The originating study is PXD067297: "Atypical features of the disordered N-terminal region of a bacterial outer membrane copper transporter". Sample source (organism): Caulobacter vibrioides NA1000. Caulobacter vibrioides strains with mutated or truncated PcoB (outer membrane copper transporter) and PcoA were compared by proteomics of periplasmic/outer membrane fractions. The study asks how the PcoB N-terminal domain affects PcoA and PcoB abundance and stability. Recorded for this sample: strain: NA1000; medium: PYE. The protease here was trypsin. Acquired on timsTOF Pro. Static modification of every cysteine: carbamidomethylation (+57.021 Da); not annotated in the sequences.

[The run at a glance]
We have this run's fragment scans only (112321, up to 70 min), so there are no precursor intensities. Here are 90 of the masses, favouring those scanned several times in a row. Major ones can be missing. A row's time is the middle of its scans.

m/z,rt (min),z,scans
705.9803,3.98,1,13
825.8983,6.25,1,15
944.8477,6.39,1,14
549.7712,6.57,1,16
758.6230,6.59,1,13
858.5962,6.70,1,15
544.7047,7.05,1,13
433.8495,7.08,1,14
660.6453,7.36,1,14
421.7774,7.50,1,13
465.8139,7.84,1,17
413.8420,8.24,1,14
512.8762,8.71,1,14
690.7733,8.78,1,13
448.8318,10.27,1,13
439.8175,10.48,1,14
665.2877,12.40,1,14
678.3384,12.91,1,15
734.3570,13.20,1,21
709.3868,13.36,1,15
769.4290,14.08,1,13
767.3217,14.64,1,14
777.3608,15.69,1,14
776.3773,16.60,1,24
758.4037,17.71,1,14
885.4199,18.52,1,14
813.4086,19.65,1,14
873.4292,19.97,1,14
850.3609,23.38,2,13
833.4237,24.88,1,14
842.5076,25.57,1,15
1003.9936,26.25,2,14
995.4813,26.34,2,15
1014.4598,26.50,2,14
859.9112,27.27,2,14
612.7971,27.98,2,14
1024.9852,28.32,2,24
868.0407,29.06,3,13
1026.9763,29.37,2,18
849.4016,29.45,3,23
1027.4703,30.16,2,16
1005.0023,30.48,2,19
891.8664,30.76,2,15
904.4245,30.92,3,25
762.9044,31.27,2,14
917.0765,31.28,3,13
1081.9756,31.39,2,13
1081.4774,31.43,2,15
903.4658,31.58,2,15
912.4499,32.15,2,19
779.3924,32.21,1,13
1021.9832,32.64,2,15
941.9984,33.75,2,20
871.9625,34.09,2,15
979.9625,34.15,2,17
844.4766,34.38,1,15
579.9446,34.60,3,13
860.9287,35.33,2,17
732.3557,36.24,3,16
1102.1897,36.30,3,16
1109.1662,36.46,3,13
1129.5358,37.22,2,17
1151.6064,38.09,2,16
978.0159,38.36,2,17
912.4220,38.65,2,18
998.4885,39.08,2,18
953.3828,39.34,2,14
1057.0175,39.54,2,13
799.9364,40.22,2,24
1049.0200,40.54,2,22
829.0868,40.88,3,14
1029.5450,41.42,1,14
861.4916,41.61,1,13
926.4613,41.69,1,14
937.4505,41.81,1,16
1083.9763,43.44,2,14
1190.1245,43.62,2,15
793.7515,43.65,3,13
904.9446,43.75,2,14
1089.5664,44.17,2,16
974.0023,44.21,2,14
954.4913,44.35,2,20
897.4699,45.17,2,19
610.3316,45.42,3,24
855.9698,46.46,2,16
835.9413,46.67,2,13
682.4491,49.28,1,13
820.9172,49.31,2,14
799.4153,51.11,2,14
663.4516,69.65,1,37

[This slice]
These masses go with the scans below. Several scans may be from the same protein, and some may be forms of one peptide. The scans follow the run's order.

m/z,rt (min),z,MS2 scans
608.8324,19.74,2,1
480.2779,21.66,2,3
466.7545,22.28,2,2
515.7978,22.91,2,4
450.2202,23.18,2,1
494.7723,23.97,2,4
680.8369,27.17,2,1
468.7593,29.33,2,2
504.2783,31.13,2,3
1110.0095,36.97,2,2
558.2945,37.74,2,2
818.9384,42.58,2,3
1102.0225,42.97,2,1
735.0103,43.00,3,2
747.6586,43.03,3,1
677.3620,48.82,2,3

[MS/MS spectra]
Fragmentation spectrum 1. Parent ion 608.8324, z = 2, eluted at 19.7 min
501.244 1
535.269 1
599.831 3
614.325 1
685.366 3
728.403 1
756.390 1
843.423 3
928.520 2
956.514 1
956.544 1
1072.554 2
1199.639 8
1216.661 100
Plausible peptides:
* QRTDIAASLNK: 90%
From: Non-specific DNA-binding protein Dps/iron-binding ferritin-like antioxidant protein/ferroxidase (CCNA_02966, A0A0H3CBW7)
Assigned peaks:
b4+ 501.244
b5+ 614.325
b6+ 685.366
b7+ 756.390
b8+ 843.423
b9+ 956.514
a7+ 728.403
a9+ 928.520
prec-H2O++ 599.831
prec+ 1216.661

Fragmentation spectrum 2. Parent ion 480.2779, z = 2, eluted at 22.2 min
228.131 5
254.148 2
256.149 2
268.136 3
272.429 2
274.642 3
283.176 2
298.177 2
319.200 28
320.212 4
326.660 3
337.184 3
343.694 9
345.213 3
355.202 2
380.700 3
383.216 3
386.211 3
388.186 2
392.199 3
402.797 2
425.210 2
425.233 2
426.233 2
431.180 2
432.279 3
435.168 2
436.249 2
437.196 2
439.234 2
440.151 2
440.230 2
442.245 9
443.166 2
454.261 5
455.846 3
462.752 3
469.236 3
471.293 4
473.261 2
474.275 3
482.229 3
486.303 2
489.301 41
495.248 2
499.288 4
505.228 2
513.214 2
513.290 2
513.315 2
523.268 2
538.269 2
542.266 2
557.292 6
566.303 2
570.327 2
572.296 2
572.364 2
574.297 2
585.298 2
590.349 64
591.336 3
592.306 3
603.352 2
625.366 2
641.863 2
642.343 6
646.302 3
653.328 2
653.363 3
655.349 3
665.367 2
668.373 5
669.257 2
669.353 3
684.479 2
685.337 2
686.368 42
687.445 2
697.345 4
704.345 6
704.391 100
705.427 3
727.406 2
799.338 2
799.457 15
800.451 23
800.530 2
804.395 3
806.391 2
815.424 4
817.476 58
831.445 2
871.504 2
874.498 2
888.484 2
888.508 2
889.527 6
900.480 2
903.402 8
Plausible peptides:
* AALNTGLTAK: 99%
From: Non-specific DNA-binding protein Dps/iron-binding ferritin-like antioxidant protein/ferroxidase (CCNA_02966, A0A0H3CBW7)
Assigned peaks:
y3+ 319.200
y4+ 432.279
y5+ 489.301
y6+ 590.349
y7+ 704.391
y8+ 817.476
y9+ 888.508
y5-H2O+ 471.293
y7-H2O++ 343.694
y8-H2O+ 799.457
y8-NH3+ 800.451
y9-NH3++ 436.249

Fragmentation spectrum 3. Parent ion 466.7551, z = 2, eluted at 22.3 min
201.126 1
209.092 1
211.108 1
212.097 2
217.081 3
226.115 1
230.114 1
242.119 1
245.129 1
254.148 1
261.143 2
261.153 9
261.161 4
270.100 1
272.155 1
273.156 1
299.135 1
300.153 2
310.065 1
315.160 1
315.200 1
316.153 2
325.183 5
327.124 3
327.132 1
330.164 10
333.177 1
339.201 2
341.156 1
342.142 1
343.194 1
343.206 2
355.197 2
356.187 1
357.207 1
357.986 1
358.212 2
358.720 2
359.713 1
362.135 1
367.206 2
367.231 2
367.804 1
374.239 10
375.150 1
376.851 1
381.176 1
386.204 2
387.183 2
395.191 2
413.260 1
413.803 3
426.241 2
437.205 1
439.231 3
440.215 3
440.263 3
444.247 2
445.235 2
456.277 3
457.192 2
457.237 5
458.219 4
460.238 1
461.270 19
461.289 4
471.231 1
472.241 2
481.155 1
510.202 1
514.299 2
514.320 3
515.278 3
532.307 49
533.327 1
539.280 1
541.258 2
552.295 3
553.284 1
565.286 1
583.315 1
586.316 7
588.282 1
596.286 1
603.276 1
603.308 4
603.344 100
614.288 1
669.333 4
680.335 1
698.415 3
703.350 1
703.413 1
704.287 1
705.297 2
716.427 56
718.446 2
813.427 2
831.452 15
Plausible peptides:
* TDIAASLNK: 99%
From: Non-specific DNA-binding protein Dps/iron-binding ferritin-like antioxidant protein/ferroxidase (CCNA_02966, A0A0H3CBW7)
Assigned peaks:
y2+ 261.153
y3+ 374.239
y4+ 461.270
y5+ 532.307
y6+ 603.344
y7+ 716.427
y7++ 358.720
y8+ 831.452
b2+ 217.081
b3+ 330.164
b5+ 472.241
y3-NH3+ 357.207
y4-NH3+ 444.247
y5-H2O+ 514.299
y5-NH3+ 515.278
y6-NH3+ 586.316
y7-H2O+ 698.415
b6-H2O+ 541.258
internal-AAS 230.114
internal-DIA 300.153
internal-IAAS 343.194
internal-ASLN 386.204

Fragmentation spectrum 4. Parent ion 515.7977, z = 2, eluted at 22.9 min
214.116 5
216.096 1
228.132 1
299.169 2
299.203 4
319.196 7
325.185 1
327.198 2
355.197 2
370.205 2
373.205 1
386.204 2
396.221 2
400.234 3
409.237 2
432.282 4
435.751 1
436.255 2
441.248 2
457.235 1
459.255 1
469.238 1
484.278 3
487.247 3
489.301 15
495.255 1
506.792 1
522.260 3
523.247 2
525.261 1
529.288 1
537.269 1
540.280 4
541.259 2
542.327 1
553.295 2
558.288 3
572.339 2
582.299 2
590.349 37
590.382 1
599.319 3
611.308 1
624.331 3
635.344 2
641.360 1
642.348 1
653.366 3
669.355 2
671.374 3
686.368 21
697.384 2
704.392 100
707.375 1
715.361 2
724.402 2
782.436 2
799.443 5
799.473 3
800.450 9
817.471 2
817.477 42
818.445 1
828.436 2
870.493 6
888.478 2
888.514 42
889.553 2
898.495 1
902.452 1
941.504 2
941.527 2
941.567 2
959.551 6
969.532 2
Compared with scan 2, this peptide measures about 71.04 Da heavier. The peaks in common include that scan's y3+, y4+, y5+, y6+, y7+, y8+ and y9+.
Plausible peptides:
* AAALNTGLTAK: 99%
From: Non-specific DNA-binding protein Dps/iron-binding ferritin-like antioxidant protein/ferroxidase (CCNA_02966, A0A0H3CBW7)
Assigned peaks:
y3+ 319.196
y4+ 432.282
y5+ 489.301
y6+ 590.349
y7+ 704.392
y8+ 817.477
y8++ 409.237
y9+ 888.514
y10+ 959.551
b3+ 214.116
b4+ 327.198
b5+ 441.248
b7+ 599.319
y6-H2O+ 572.339
y8-H2O+ 799.473
y8-NH3+ 800.450
y8-H2O++ 400.234
y9-H2O+ 870.493
y9-H2O++ 435.751
y9-NH3++ 436.255
y10-H2O+ 941.527
b6-NH3+ 525.261
prec-H2O++ 506.792
internal-NT 216.096
internal-LN 228.132
internal-ALN 299.169
internal-AALN 370.205
internal-TGLT 373.205
internal-LNTG 386.204

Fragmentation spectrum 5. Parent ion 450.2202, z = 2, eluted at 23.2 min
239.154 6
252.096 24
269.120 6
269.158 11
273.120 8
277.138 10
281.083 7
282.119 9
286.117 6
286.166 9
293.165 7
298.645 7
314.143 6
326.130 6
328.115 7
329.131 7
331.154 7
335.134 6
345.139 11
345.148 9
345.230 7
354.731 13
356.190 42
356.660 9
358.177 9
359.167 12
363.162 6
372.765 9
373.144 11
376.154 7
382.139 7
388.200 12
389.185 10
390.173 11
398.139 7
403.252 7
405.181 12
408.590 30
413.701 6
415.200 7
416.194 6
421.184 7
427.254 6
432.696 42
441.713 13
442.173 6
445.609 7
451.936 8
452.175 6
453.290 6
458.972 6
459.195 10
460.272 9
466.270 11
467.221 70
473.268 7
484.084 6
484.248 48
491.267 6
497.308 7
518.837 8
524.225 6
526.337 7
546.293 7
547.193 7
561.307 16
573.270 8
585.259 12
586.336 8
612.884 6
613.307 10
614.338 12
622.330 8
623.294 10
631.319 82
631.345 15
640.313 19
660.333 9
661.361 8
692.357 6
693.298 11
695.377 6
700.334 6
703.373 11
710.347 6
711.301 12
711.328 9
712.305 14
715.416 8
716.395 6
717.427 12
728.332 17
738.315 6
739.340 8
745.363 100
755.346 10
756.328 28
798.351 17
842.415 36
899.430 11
Plausible peptides:
* GPNFQSLH: 99%
From: Non-specific DNA-binding protein Dps/iron-binding ferritin-like antioxidant protein/ferroxidase (CCNA_02966, A0A0H3CBW7)
Assigned peaks:
y2+ 269.158
y3+ 356.190
y4+ 484.248
y5+ 631.319
y6+ 745.363
y7+ 842.415
b3+ 269.120
b4+ 416.194
y4-NH3+ 467.221
y5-H2O+ 613.307
y6-NH3+ 728.332
b3-NH3+ 252.096
prec-NH3++ 441.713
prec+ 899.430
internal-PNF 359.167
internal-FQS 363.162
internal-NFQ 390.173

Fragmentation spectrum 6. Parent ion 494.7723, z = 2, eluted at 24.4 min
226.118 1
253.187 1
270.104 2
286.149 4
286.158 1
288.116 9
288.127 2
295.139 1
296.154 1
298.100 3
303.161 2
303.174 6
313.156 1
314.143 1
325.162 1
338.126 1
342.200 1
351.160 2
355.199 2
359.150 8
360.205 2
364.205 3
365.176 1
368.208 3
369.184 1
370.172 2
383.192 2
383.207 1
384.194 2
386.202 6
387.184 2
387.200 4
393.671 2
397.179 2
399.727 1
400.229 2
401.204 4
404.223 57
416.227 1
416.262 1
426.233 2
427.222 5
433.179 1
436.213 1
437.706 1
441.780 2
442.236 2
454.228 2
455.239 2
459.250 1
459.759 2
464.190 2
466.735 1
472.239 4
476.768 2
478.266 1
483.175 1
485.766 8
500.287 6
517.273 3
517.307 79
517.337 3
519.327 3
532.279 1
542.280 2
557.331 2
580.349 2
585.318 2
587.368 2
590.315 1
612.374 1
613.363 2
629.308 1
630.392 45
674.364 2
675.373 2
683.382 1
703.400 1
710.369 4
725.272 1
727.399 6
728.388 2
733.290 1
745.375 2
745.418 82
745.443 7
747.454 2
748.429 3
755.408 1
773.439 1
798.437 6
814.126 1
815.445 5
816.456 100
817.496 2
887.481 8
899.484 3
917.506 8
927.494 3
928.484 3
Plausible peptides:
* ATADLLTQR: 99%
From: Non-specific DNA-binding protein Dps/iron-binding ferritin-like antioxidant protein/ferroxidase (CCNA_02966, A0A0H3CBW7)
Assigned peaks:
y2+ 303.174
y3+ 404.223
y4+ 517.307
y5+ 630.392
y6+ 745.418
y7+ 816.456
y8+ 917.506
y8++ 459.250
b4+ 359.150
b5+ 472.239
b6+ 585.318
y2-NH3+ 286.149
y3-NH3+ 387.200
y4-NH3+ 500.287
y5-H2O+ 612.374
y5-NH3+ 613.363
y6-H2O+ 727.399
y6-NH3+ 728.388
y6-H2O++ 364.205
y7-H2O+ 798.437
y7-H2O++ 399.727
y8-H2O+ 899.484
b3-H2O+ 226.118
b5-H2O+ 454.228
a6+ 557.331
prec-H2O++ 485.766
internal-TAD 288.116
internal-DLL 342.200
internal-TADL 401.204

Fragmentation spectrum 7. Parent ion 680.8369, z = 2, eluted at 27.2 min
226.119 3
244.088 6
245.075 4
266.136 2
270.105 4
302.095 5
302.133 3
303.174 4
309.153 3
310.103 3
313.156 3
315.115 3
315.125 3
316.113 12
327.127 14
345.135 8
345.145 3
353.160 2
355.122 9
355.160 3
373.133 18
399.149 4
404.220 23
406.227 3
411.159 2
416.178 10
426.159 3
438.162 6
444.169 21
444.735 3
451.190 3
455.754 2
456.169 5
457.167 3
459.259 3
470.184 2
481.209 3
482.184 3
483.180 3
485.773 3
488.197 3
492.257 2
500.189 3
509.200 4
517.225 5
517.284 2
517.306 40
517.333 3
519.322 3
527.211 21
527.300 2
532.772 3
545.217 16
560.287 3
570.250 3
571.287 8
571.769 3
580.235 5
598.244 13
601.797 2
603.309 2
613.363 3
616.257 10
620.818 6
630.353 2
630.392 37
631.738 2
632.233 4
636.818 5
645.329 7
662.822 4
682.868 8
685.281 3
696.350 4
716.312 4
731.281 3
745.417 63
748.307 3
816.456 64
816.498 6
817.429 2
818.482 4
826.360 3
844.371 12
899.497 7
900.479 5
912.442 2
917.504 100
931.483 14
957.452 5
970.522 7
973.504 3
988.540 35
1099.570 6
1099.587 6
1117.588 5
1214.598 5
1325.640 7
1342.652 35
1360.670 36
Compared with scan 6, this peptide measures about 372.13 Da heavier. Recurring here: that scan's y2+, y3+, y4+, y5+, y6+, y7+, y8+ and y8++. Shifted by that mass: that scan's b4+ to 731.281 (b8+ here), b5+ to 844.371 (b9+ here), b6+ to 957.452 (b10+ here).
Plausible peptides:
* AGDEATADLLTQR: 99%
From: Non-specific DNA-binding protein Dps/iron-binding ferritin-like antioxidant protein/ferroxidase (CCNA_02966, A0A0H3CBW7)
Assigned peaks:
y2+ 303.174
y3+ 404.220
y4+ 517.306
y5+ 630.392
y6+ 745.417
y7+ 816.456
y8+ 917.504
y8++ 459.259
y9+ 988.540
y10+ 1117.588
y12++ 645.329
b3+ 244.088
b4+ 373.133
b5+ 444.169
b6+ 545.217
b7+ 616.257
b8+ 731.281
b9+ 844.371
b10+ 957.452
y5-NH3+ 613.363
y8-H2O+ 899.497
y8-NH3+ 900.479
y9-H2O+ 970.522
y9-H2O++ 485.773
y10-H2O+ 1099.570
y11-H2O+ 1214.598
y12-NH3++ 636.818
b4-H2O+ 355.122
b5-H2O+ 426.159
b6-H2O+ 527.211
b7-H2O+ 598.244
b9-H2O+ 826.360
a5+ 416.178
a6+ 517.225
prec+ 1360.670
internal-DE 245.075
internal-GDE 302.095
internal-EAT 302.133
internal-DEA 316.113

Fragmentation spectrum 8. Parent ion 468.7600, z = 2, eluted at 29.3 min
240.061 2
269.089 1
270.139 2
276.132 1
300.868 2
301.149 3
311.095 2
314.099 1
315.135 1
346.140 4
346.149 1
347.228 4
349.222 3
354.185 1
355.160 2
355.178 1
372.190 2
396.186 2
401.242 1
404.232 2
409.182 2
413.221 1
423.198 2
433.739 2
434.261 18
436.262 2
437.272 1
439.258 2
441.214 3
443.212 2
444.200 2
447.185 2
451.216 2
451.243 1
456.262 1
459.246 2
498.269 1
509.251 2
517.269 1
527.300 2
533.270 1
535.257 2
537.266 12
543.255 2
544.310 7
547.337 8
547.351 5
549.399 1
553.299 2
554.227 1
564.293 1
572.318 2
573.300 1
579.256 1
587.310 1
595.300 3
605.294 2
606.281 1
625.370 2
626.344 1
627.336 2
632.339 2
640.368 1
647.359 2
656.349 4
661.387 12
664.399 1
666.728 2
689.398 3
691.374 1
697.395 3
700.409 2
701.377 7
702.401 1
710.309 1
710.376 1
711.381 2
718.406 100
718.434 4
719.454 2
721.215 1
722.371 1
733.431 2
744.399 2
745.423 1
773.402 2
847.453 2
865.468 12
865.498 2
Plausible peptides:
* AFGNLSSLK: 99%
From: Non-specific DNA-binding protein Dps/iron-binding ferritin-like antioxidant protein/ferroxidase (CCNA_02966, A0A0H3CBW7)
Assigned peaks:
y3+ 347.228
y4+ 434.261
y5+ 547.351
y6+ 661.387
y7+ 718.406
y8+ 865.468
b3+ 276.132
y7-H2O+ 700.409
y7-NH3+ 701.377
y8-H2O+ 847.453

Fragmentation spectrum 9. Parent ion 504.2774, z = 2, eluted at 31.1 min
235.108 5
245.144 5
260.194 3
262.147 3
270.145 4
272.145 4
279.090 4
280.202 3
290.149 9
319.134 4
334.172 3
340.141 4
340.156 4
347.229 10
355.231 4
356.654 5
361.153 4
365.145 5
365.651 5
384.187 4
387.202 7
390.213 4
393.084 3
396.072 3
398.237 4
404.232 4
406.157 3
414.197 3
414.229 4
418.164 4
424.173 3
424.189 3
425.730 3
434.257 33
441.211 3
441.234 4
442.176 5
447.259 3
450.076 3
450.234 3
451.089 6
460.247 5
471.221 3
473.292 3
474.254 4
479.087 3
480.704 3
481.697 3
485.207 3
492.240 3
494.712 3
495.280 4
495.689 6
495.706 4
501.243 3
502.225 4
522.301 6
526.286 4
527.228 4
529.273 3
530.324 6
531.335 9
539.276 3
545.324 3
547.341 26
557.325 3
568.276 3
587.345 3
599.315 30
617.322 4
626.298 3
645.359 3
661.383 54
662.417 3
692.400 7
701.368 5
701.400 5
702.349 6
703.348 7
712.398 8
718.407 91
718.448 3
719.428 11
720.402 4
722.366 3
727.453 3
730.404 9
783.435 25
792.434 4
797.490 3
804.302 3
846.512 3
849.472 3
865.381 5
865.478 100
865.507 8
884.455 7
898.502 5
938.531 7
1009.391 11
Against scan 8, the neutral mass is about 71.03 Da heavier. The peaks in common include scan 8's y3+, y4+, y5+, y6+, y7+ and y8+.
Plausible peptides:
* AAFGNLSSLK: 99%
From: Non-specific DNA-binding protein Dps/iron-binding ferritin-like antioxidant protein/ferroxidase (CCNA_02966, A0A0H3CBW7)
Assigned peaks:
y2+ 260.194
y3+ 347.229
y4+ 434.257
y5+ 547.341
y6+ 661.383
y7+ 718.407
y8+ 865.478
b3+ 290.149
y5-NH3+ 530.324
y7-NH3+ 701.368
y9-NH3++ 460.247
prec-H2O++ 495.280

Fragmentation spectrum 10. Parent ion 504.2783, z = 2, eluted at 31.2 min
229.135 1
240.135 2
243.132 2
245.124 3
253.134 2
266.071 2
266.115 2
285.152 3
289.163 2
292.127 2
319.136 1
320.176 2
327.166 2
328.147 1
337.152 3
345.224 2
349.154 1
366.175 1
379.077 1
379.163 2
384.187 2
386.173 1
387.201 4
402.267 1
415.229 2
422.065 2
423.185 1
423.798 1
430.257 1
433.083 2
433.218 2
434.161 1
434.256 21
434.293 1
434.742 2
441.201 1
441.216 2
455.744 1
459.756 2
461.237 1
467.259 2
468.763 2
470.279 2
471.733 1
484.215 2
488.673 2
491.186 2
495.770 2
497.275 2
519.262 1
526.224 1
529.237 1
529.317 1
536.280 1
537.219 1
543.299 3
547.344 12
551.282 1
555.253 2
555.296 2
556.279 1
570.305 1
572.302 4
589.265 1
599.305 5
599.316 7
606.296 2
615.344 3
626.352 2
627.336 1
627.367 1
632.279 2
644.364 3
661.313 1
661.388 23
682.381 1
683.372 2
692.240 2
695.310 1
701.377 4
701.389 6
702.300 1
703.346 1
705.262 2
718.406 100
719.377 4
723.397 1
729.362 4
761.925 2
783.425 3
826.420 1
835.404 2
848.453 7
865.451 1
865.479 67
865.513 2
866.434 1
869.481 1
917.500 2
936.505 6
The same precursor as scan 9 and at about the same time. The peaks in common include that scan's y4+, y5+, y6+, y7+ and y8+.
Plausible peptides:
* AAFGNLSSLK: 99%
From: Non-specific DNA-binding protein Dps/iron-binding ferritin-like antioxidant protein/ferroxidase (CCNA_02966, A0A0H3CBW7)
Assigned peaks:
y4+ 434.256
y5+ 547.344
y6+ 661.388
y7+ 718.406
y8+ 865.479
y9+ 936.505
y9++ 468.763
y6-NH3+ 644.364
y7-NH3+ 701.389
y8-NH3+ 848.453
y9-H2O++ 459.756
b6-H2O+ 556.279
prec-NH3++ 495.770
internal-FGN 319.136

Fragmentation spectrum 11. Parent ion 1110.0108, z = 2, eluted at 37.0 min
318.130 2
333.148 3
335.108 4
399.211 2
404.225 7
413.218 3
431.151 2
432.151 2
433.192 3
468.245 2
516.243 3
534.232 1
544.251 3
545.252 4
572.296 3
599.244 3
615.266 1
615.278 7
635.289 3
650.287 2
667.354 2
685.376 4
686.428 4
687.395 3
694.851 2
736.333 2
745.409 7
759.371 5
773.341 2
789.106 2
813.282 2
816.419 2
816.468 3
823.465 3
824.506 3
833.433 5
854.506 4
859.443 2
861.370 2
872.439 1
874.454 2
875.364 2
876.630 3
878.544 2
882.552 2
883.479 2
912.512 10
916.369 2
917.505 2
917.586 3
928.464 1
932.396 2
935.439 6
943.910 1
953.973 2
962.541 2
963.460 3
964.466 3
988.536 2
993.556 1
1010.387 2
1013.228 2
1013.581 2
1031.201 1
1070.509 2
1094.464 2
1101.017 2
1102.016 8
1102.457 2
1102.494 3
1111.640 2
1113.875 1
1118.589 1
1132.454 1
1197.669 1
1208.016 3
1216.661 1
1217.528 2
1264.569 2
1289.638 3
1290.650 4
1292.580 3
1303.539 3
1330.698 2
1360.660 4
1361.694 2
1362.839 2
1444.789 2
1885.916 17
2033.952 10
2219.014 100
Relative to scan 7, this peptide measures about 858.35 Da heavier. Recurring here: scan 7's y3+, y6+, y7+, y8+ and y9+. Shifted by that mass: scan 7's b3+ to 1102.457 (b11+ here).
Plausible peptides:
* DAM(ox)PIADEAGDEATADLLTQR: 99%
From: Non-specific DNA-binding protein Dps/iron-binding ferritin-like antioxidant protein/ferroxidase (CCNA_02966, A0A0H3CBW7)
Assigned peaks:
y3+ 404.225
y6+ 745.409
y7+ 816.468
y8+ 917.505
y9+ 988.536
y12+ 1289.638
y13+ 1360.660
y18+ 1885.916
b4+ 431.151
b5+ 544.251
b6+ 615.278
b11+ 1102.457
prec-H2O++ 1101.017
prec+ 2219.014
y12+ 13C 1290.650

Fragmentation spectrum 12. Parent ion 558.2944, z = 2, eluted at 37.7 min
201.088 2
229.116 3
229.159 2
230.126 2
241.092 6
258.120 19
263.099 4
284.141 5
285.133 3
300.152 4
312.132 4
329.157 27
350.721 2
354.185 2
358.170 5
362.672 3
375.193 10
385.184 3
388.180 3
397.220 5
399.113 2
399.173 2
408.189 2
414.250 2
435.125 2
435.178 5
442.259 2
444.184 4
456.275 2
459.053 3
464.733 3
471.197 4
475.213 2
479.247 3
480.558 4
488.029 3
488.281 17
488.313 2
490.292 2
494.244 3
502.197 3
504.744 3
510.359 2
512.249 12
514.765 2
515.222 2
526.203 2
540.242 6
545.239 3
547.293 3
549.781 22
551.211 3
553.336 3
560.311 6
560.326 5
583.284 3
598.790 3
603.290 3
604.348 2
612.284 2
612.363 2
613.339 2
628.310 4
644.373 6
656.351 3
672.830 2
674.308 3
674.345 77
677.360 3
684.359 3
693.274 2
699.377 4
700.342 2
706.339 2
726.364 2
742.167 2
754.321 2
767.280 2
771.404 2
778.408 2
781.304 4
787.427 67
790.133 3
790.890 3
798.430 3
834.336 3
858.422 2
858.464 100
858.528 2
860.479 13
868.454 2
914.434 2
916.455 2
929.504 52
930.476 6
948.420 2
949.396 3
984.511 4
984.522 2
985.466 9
Plausible peptides:
* WAALDAIAER: 99%
From: Non-specific DNA-binding protein Dps/iron-binding ferritin-like antioxidant protein/ferroxidase (CCNA_02966, A0A0H3CBW7)
Assigned peaks:
y3+ 375.193
y4+ 488.281
y6+ 674.345
y7+ 787.427
y8+ 858.464
y9+ 929.504
b2+ 258.120
b3+ 329.157
b6+ 628.310
y3-NH3+ 358.170
a2+ 230.126
prec-NH3++ 549.781
internal-AE 201.088
internal-LD 229.116
internal-ALD 300.152

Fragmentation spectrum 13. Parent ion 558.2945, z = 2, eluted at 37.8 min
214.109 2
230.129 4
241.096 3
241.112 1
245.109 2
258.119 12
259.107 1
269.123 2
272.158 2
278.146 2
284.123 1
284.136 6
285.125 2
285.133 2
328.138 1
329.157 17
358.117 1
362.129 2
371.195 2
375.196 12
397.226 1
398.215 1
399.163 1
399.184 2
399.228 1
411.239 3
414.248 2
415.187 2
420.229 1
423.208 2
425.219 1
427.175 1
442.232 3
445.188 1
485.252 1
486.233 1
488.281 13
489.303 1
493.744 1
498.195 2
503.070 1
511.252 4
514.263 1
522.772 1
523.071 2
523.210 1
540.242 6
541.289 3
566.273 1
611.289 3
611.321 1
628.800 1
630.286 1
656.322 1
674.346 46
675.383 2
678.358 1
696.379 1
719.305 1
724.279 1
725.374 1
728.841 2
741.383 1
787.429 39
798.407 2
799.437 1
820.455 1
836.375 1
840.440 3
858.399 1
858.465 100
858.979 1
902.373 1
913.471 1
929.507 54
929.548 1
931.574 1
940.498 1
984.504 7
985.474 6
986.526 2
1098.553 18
Same precursor as scan 12 and at about the same time. Shared peaks include scan 12's b2+, b3+, y3+, y4+, y6+, y7+, y8+ and y9+.
Plausible peptides:
* WAALDAIAER: 99%
From: Non-specific DNA-binding protein Dps/iron-binding ferritin-like antioxidant protein/ferroxidase (CCNA_02966, A0A0H3CBW7)
Assigned peaks:
y3+ 375.196
y4+ 488.281
y6+ 674.346
y7+ 787.429
y8+ 858.465
y9+ 929.507
b2+ 258.119
b3+ 329.157
b7+ 741.383
a2+ 230.129

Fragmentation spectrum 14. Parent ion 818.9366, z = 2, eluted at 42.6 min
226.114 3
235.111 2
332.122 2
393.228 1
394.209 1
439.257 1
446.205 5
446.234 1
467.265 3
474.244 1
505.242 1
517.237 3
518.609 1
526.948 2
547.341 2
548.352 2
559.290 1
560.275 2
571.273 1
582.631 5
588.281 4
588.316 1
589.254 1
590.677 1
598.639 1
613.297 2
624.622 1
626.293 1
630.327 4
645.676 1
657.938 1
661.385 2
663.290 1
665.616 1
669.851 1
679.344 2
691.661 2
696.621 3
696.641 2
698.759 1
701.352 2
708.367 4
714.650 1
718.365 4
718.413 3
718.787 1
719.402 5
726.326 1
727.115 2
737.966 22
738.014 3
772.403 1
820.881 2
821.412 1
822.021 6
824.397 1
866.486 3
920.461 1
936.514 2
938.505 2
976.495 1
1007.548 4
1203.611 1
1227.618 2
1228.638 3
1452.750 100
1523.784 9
Compared with scan 10, this peptide measures about 629.32 Da heavier. The peaks in common include scan 10's y5+, y6+, y7+ and y9+.
Plausible peptides:
* LAPQGYAAFGNLSSLK: 99%
From: Non-specific DNA-binding protein Dps/iron-binding ferritin-like antioxidant protein/ferroxidase (CCNA_02966, A0A0H3CBW7)
Assigned peaks:
y5+ 547.341
y6+ 661.385
y7+ 718.413
y9+ 936.514
y10+ 1007.548
y12+ 1227.618
y14+ 1452.750
y15+ 1523.784
b5+ 467.265
b6+ 630.327
b7+ 701.352
b8+ 772.403
b10+ 976.495
b12+ 1203.611
y13-NH3++ 669.851
y14-NH3++ 718.365
b6-NH3+ 613.297
internal-PQGY 446.205
internal-PQGYA 517.237
internal-PQGYAA 588.281

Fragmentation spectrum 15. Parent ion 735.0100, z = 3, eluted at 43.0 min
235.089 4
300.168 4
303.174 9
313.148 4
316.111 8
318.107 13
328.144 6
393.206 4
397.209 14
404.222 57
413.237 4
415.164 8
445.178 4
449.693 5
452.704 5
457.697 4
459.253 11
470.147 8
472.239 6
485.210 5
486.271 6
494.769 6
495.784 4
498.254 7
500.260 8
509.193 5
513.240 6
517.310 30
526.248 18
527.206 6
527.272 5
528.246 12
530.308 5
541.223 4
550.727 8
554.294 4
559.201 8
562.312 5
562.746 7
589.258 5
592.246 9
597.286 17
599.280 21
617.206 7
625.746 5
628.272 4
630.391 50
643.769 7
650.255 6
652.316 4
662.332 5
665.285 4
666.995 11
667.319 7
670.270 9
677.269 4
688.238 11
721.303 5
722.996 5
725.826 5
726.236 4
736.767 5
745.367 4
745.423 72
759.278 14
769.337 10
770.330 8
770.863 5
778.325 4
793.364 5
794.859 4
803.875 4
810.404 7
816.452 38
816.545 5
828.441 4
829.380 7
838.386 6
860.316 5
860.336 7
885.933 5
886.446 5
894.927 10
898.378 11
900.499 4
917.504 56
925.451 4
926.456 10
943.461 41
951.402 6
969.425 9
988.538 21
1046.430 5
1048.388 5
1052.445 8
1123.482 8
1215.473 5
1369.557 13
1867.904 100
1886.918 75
Against scan 11, this peptide measures about 16.00 Da lighter. Recurring here: that scan's y3+, y6+, y7+, y8+ and y9+. Shifted by that mass: that scan's b5+ to 528.246, b6+ to 599.280.
Plausible peptides:
* DAMPIADEAGDEATADLLTQR: 99%
From: Non-specific DNA-binding protein Dps/iron-binding ferritin-like antioxidant protein/ferroxidase (CCNA_02966, A0A0H3CBW7)
Assigned peaks:
y2+ 303.174
y3+ 404.222
y4+ 517.310
y5+ 630.391
y6+ 745.423
y7+ 816.452
y8+ 917.504
y8++ 459.253
y9+ 988.538
y9++ 494.769
y14++ 745.367
y16++ 838.386
y17++ 894.927
y18++ 943.461
b3+ 318.107
b4+ 415.164
b5+ 528.246
b6+ 599.280
b12+ 1215.473
y16-H2O++ 829.380
y17-H2O++ 885.933
y18-H2O+ 1867.904
b14-H2O+ 1369.557
internal-ADE 316.111
internal-ADLL 413.237
internal-PIADE 526.248
internal-PIADEA 597.286

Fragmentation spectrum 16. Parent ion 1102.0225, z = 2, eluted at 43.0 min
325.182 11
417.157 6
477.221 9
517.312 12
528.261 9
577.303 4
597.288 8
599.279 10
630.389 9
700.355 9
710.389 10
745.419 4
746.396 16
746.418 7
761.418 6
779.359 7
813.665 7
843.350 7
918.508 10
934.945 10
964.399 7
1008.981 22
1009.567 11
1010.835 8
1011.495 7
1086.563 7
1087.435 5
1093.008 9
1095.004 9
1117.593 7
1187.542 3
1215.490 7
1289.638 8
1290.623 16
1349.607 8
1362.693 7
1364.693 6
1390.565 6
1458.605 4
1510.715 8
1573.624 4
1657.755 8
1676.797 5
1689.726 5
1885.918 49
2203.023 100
Same neutral mass as scan 15, at another charge and at about the same time. The peaks in common include scan 15's b6+, b12+, y4+, y5+ and y6+.
Plausible peptides:
* DAMPIADEAGDEATADLLTQR: 90%
From: Non-specific DNA-binding protein Dps/iron-binding ferritin-like antioxidant protein/ferroxidase (CCNA_02966, A0A0H3CBW7)
Assigned peaks:
y4+ 517.312
y5+ 630.389
y6+ 745.419
y10+ 1117.593
y12+ 1289.638
y18+ 1885.918
y19++ 1008.981
b6+ 599.279
b8+ 843.350
b12+ 1215.490
b15+ 1458.605
b16+ 1573.624
y16-H2O+ 1657.755
y18-NH3++ 934.945
prec-H2O++ 1093.008
prec+ 2203.023
internal-PIADEA 597.288

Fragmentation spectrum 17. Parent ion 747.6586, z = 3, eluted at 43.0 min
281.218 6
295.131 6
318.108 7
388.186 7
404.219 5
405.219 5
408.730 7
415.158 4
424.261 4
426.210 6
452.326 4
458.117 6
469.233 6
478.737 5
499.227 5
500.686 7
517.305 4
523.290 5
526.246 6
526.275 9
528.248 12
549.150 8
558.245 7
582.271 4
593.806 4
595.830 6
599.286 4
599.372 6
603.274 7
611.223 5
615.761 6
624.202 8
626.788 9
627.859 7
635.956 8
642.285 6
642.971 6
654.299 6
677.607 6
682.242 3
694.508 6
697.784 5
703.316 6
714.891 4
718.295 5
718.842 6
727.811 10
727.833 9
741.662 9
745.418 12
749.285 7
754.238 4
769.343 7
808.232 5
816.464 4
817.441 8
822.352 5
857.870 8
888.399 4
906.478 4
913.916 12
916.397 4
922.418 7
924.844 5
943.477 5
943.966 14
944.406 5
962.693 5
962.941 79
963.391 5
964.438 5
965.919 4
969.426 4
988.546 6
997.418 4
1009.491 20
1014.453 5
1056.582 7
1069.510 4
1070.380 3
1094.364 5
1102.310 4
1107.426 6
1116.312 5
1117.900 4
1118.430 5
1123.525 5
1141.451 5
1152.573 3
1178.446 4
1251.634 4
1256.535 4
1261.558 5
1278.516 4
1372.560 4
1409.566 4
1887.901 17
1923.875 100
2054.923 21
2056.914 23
Relative to scan 16, the neutral mass is about 37.92 Da heavier. Recurring here: that scan's b6+, y4+ and y6+. Shifted by that mass: scan 16's y18+ to 1923.875.
Plausible peptides:
* DAMPIADEAGDEATADLLTQR + a calcium ion in place of two protons (+37.947 Da) (site open): 90%
From: Non-specific DNA-binding protein Dps/iron-binding ferritin-like antioxidant protein/ferroxidase (CCNA_02966, A0A0H3CBW7)
Assigned peaks:
y3+ 404.219
y4+ 517.305
y6+ 745.418
y7+ 816.464
y7++ 408.730
y9+ 988.546
y17++ 913.916
y18+ 1923.875
y19+ 2054.923
b3+ 318.108
b4+ 415.158
b5+ 528.248
b6+ 599.286
prec-H2O+++ 741.662

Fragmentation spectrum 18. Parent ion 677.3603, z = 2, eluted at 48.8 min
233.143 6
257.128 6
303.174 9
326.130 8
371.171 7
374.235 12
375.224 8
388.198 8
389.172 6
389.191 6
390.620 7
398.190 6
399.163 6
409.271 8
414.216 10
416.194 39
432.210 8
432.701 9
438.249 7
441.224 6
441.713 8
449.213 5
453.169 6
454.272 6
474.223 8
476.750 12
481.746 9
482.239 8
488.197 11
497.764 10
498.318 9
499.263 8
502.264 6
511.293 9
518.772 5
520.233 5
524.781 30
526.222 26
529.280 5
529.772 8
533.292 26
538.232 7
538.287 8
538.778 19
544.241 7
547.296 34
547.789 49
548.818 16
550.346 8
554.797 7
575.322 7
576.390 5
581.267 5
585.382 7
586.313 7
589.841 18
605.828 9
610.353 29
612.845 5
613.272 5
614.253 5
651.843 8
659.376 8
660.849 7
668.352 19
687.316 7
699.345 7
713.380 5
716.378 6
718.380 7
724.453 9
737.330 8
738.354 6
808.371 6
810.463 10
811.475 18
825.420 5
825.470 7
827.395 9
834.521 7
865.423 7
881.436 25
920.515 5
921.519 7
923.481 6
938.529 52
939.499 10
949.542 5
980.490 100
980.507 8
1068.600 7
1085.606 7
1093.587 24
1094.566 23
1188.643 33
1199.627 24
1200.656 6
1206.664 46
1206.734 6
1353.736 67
Compared with scan 5, this peptide measures about 454.28 Da heavier. Shared peaks include that scan's b4+. Moved by the same mass: that scan's y3+ to 810.463 (y7+ here), y4+ to 938.529 (y8+ here), y5+ to 1085.606 (y9+ here), y6+ to 1199.627 (y10+ here).
Plausible peptides:
* GPNFQSLHVLLE: 99%
From: Non-specific DNA-binding protein Dps/iron-binding ferritin-like antioxidant protein/ferroxidase (CCNA_02966, A0A0H3CBW7)
Assigned peaks:
y3+ 374.235
y5+ 610.353
y7+ 810.463
y8+ 938.529
y9+ 1085.606
y10+ 1199.627
b4+ 416.194
b5+ 544.241
b8+ 881.436
b8++ 441.224
b9+ 980.490
b10+ 1093.587
b10++ 547.296
b11+ 1206.664
y8-H2O+ 920.515
y8-NH3+ 921.519
b4-H2O+ 398.190
b4-NH3+ 399.163
b6-H2O+ 613.272
b6-NH3+ 614.253
b8-H2O++ 432.210
b8-NH3++ 432.701
b9-H2O++ 481.746
b9-NH3++ 482.239
b10-H2O++ 538.287
b10-NH3++ 538.778
b11-H2O+ 1188.643
a4+ 388.198
prec-H2O++ 668.352

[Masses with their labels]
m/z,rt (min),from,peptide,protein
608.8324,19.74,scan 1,QRTDIAASLNK,Non-specific DNA-binding protein Dps/iron-binding ferritin-like antioxidant protein/ferroxidase (A0A0H3CBW7)
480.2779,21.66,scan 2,AALNTGLTAK,Non-specific DNA-binding protein Dps/iron-binding ferritin-like antioxidant protein/ferroxidase (A0A0H3CBW7)
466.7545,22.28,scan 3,TDIAASLNK,Non-specific DNA-binding protein Dps/iron-binding ferritin-like antioxidant protein/ferroxidase (A0A0H3CBW7)
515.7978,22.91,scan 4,AAALNTGLTAK,Non-specific DNA-binding protein Dps/iron-binding ferritin-like antioxidant protein/ferroxidase (A0A0H3CBW7)
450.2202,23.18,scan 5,GPNFQSLH,Non-specific DNA-binding protein Dps/iron-binding ferritin-like antioxidant protein/ferroxidase (A0A0H3CBW7)
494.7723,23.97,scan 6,ATADLLTQR,Non-specific DNA-binding protein Dps/iron-binding ferritin-like antioxidant protein/ferroxidase (A0A0H3CBW7)
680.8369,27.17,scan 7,AGDEATADLLTQR,Non-specific DNA-binding protein Dps/iron-binding ferritin-like antioxidant protein/ferroxidase (A0A0H3CBW7)
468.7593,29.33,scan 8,AFGNLSSLK,Non-specific DNA-binding protein Dps/iron-binding ferritin-like antioxidant protein/ferroxidase (A0A0H3CBW7)
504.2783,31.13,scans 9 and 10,AAFGNLSSLK,Non-specific DNA-binding protein Dps/iron-binding ferritin-like antioxidant protein/ferroxidase (A0A0H3CBW7)
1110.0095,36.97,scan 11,DAM(ox)PIADEAGDEATADLLTQR,Non-specific DNA-binding protein Dps/iron-binding ferritin-like antioxidant protein/ferroxidase (A0A0H3CBW7)
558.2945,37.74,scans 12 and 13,WAALDAIAER,Non-specific DNA-binding protein Dps/iron-binding ferritin-like antioxidant protein/ferroxidase (A0A0H3CBW7)
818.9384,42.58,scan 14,LAPQGYAAFGNLSSLK,Non-specific DNA-binding protein Dps/iron-binding ferritin-like antioxidant protein/ferroxidase (A0A0H3CBW7)
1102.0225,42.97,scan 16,DAMPIADEAGDEATADLLTQR,Non-specific DNA-binding protein Dps/iron-binding ferritin-like antioxidant protein/ferroxidase (A0A0H3CBW7)
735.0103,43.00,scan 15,DAMPIADEAGDEATADLLTQR,Non-specific DNA-binding protein Dps/iron-binding ferritin-like antioxidant protein/ferroxidase (A0A0H3CBW7)
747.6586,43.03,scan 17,DAMPIADEAGDEATADLLTQR with a calcium ion in place of two protons (+37.947 Da); the site is not settled,Non-specific DNA-binding protein Dps/iron-binding ferritin-like antioxidant protein/ferroxidase (A0A0H3CBW7)
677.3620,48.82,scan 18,GPNFQSLHVLLE,Non-specific DNA-binding protein Dps/iron-binding ferritin-like antioxidant protein/ferroxidase (A0A0H3CBW7)

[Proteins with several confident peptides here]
- Scans 1, 2, 3, 4, 5, 6, 7, 8, 9, 10, 11, 12, 13, 14, 15, 16, 17 and 18: 13 peptides of Non-specific DNA-binding protein Dps/iron-binding ferritin-like antioxidant protein/ferroxidase (CCNA_02966, A0A0H3CBW7). These scans cover residues 2-23, 44-55, 62-71, 78-93 and 121-141 of its 159 residues.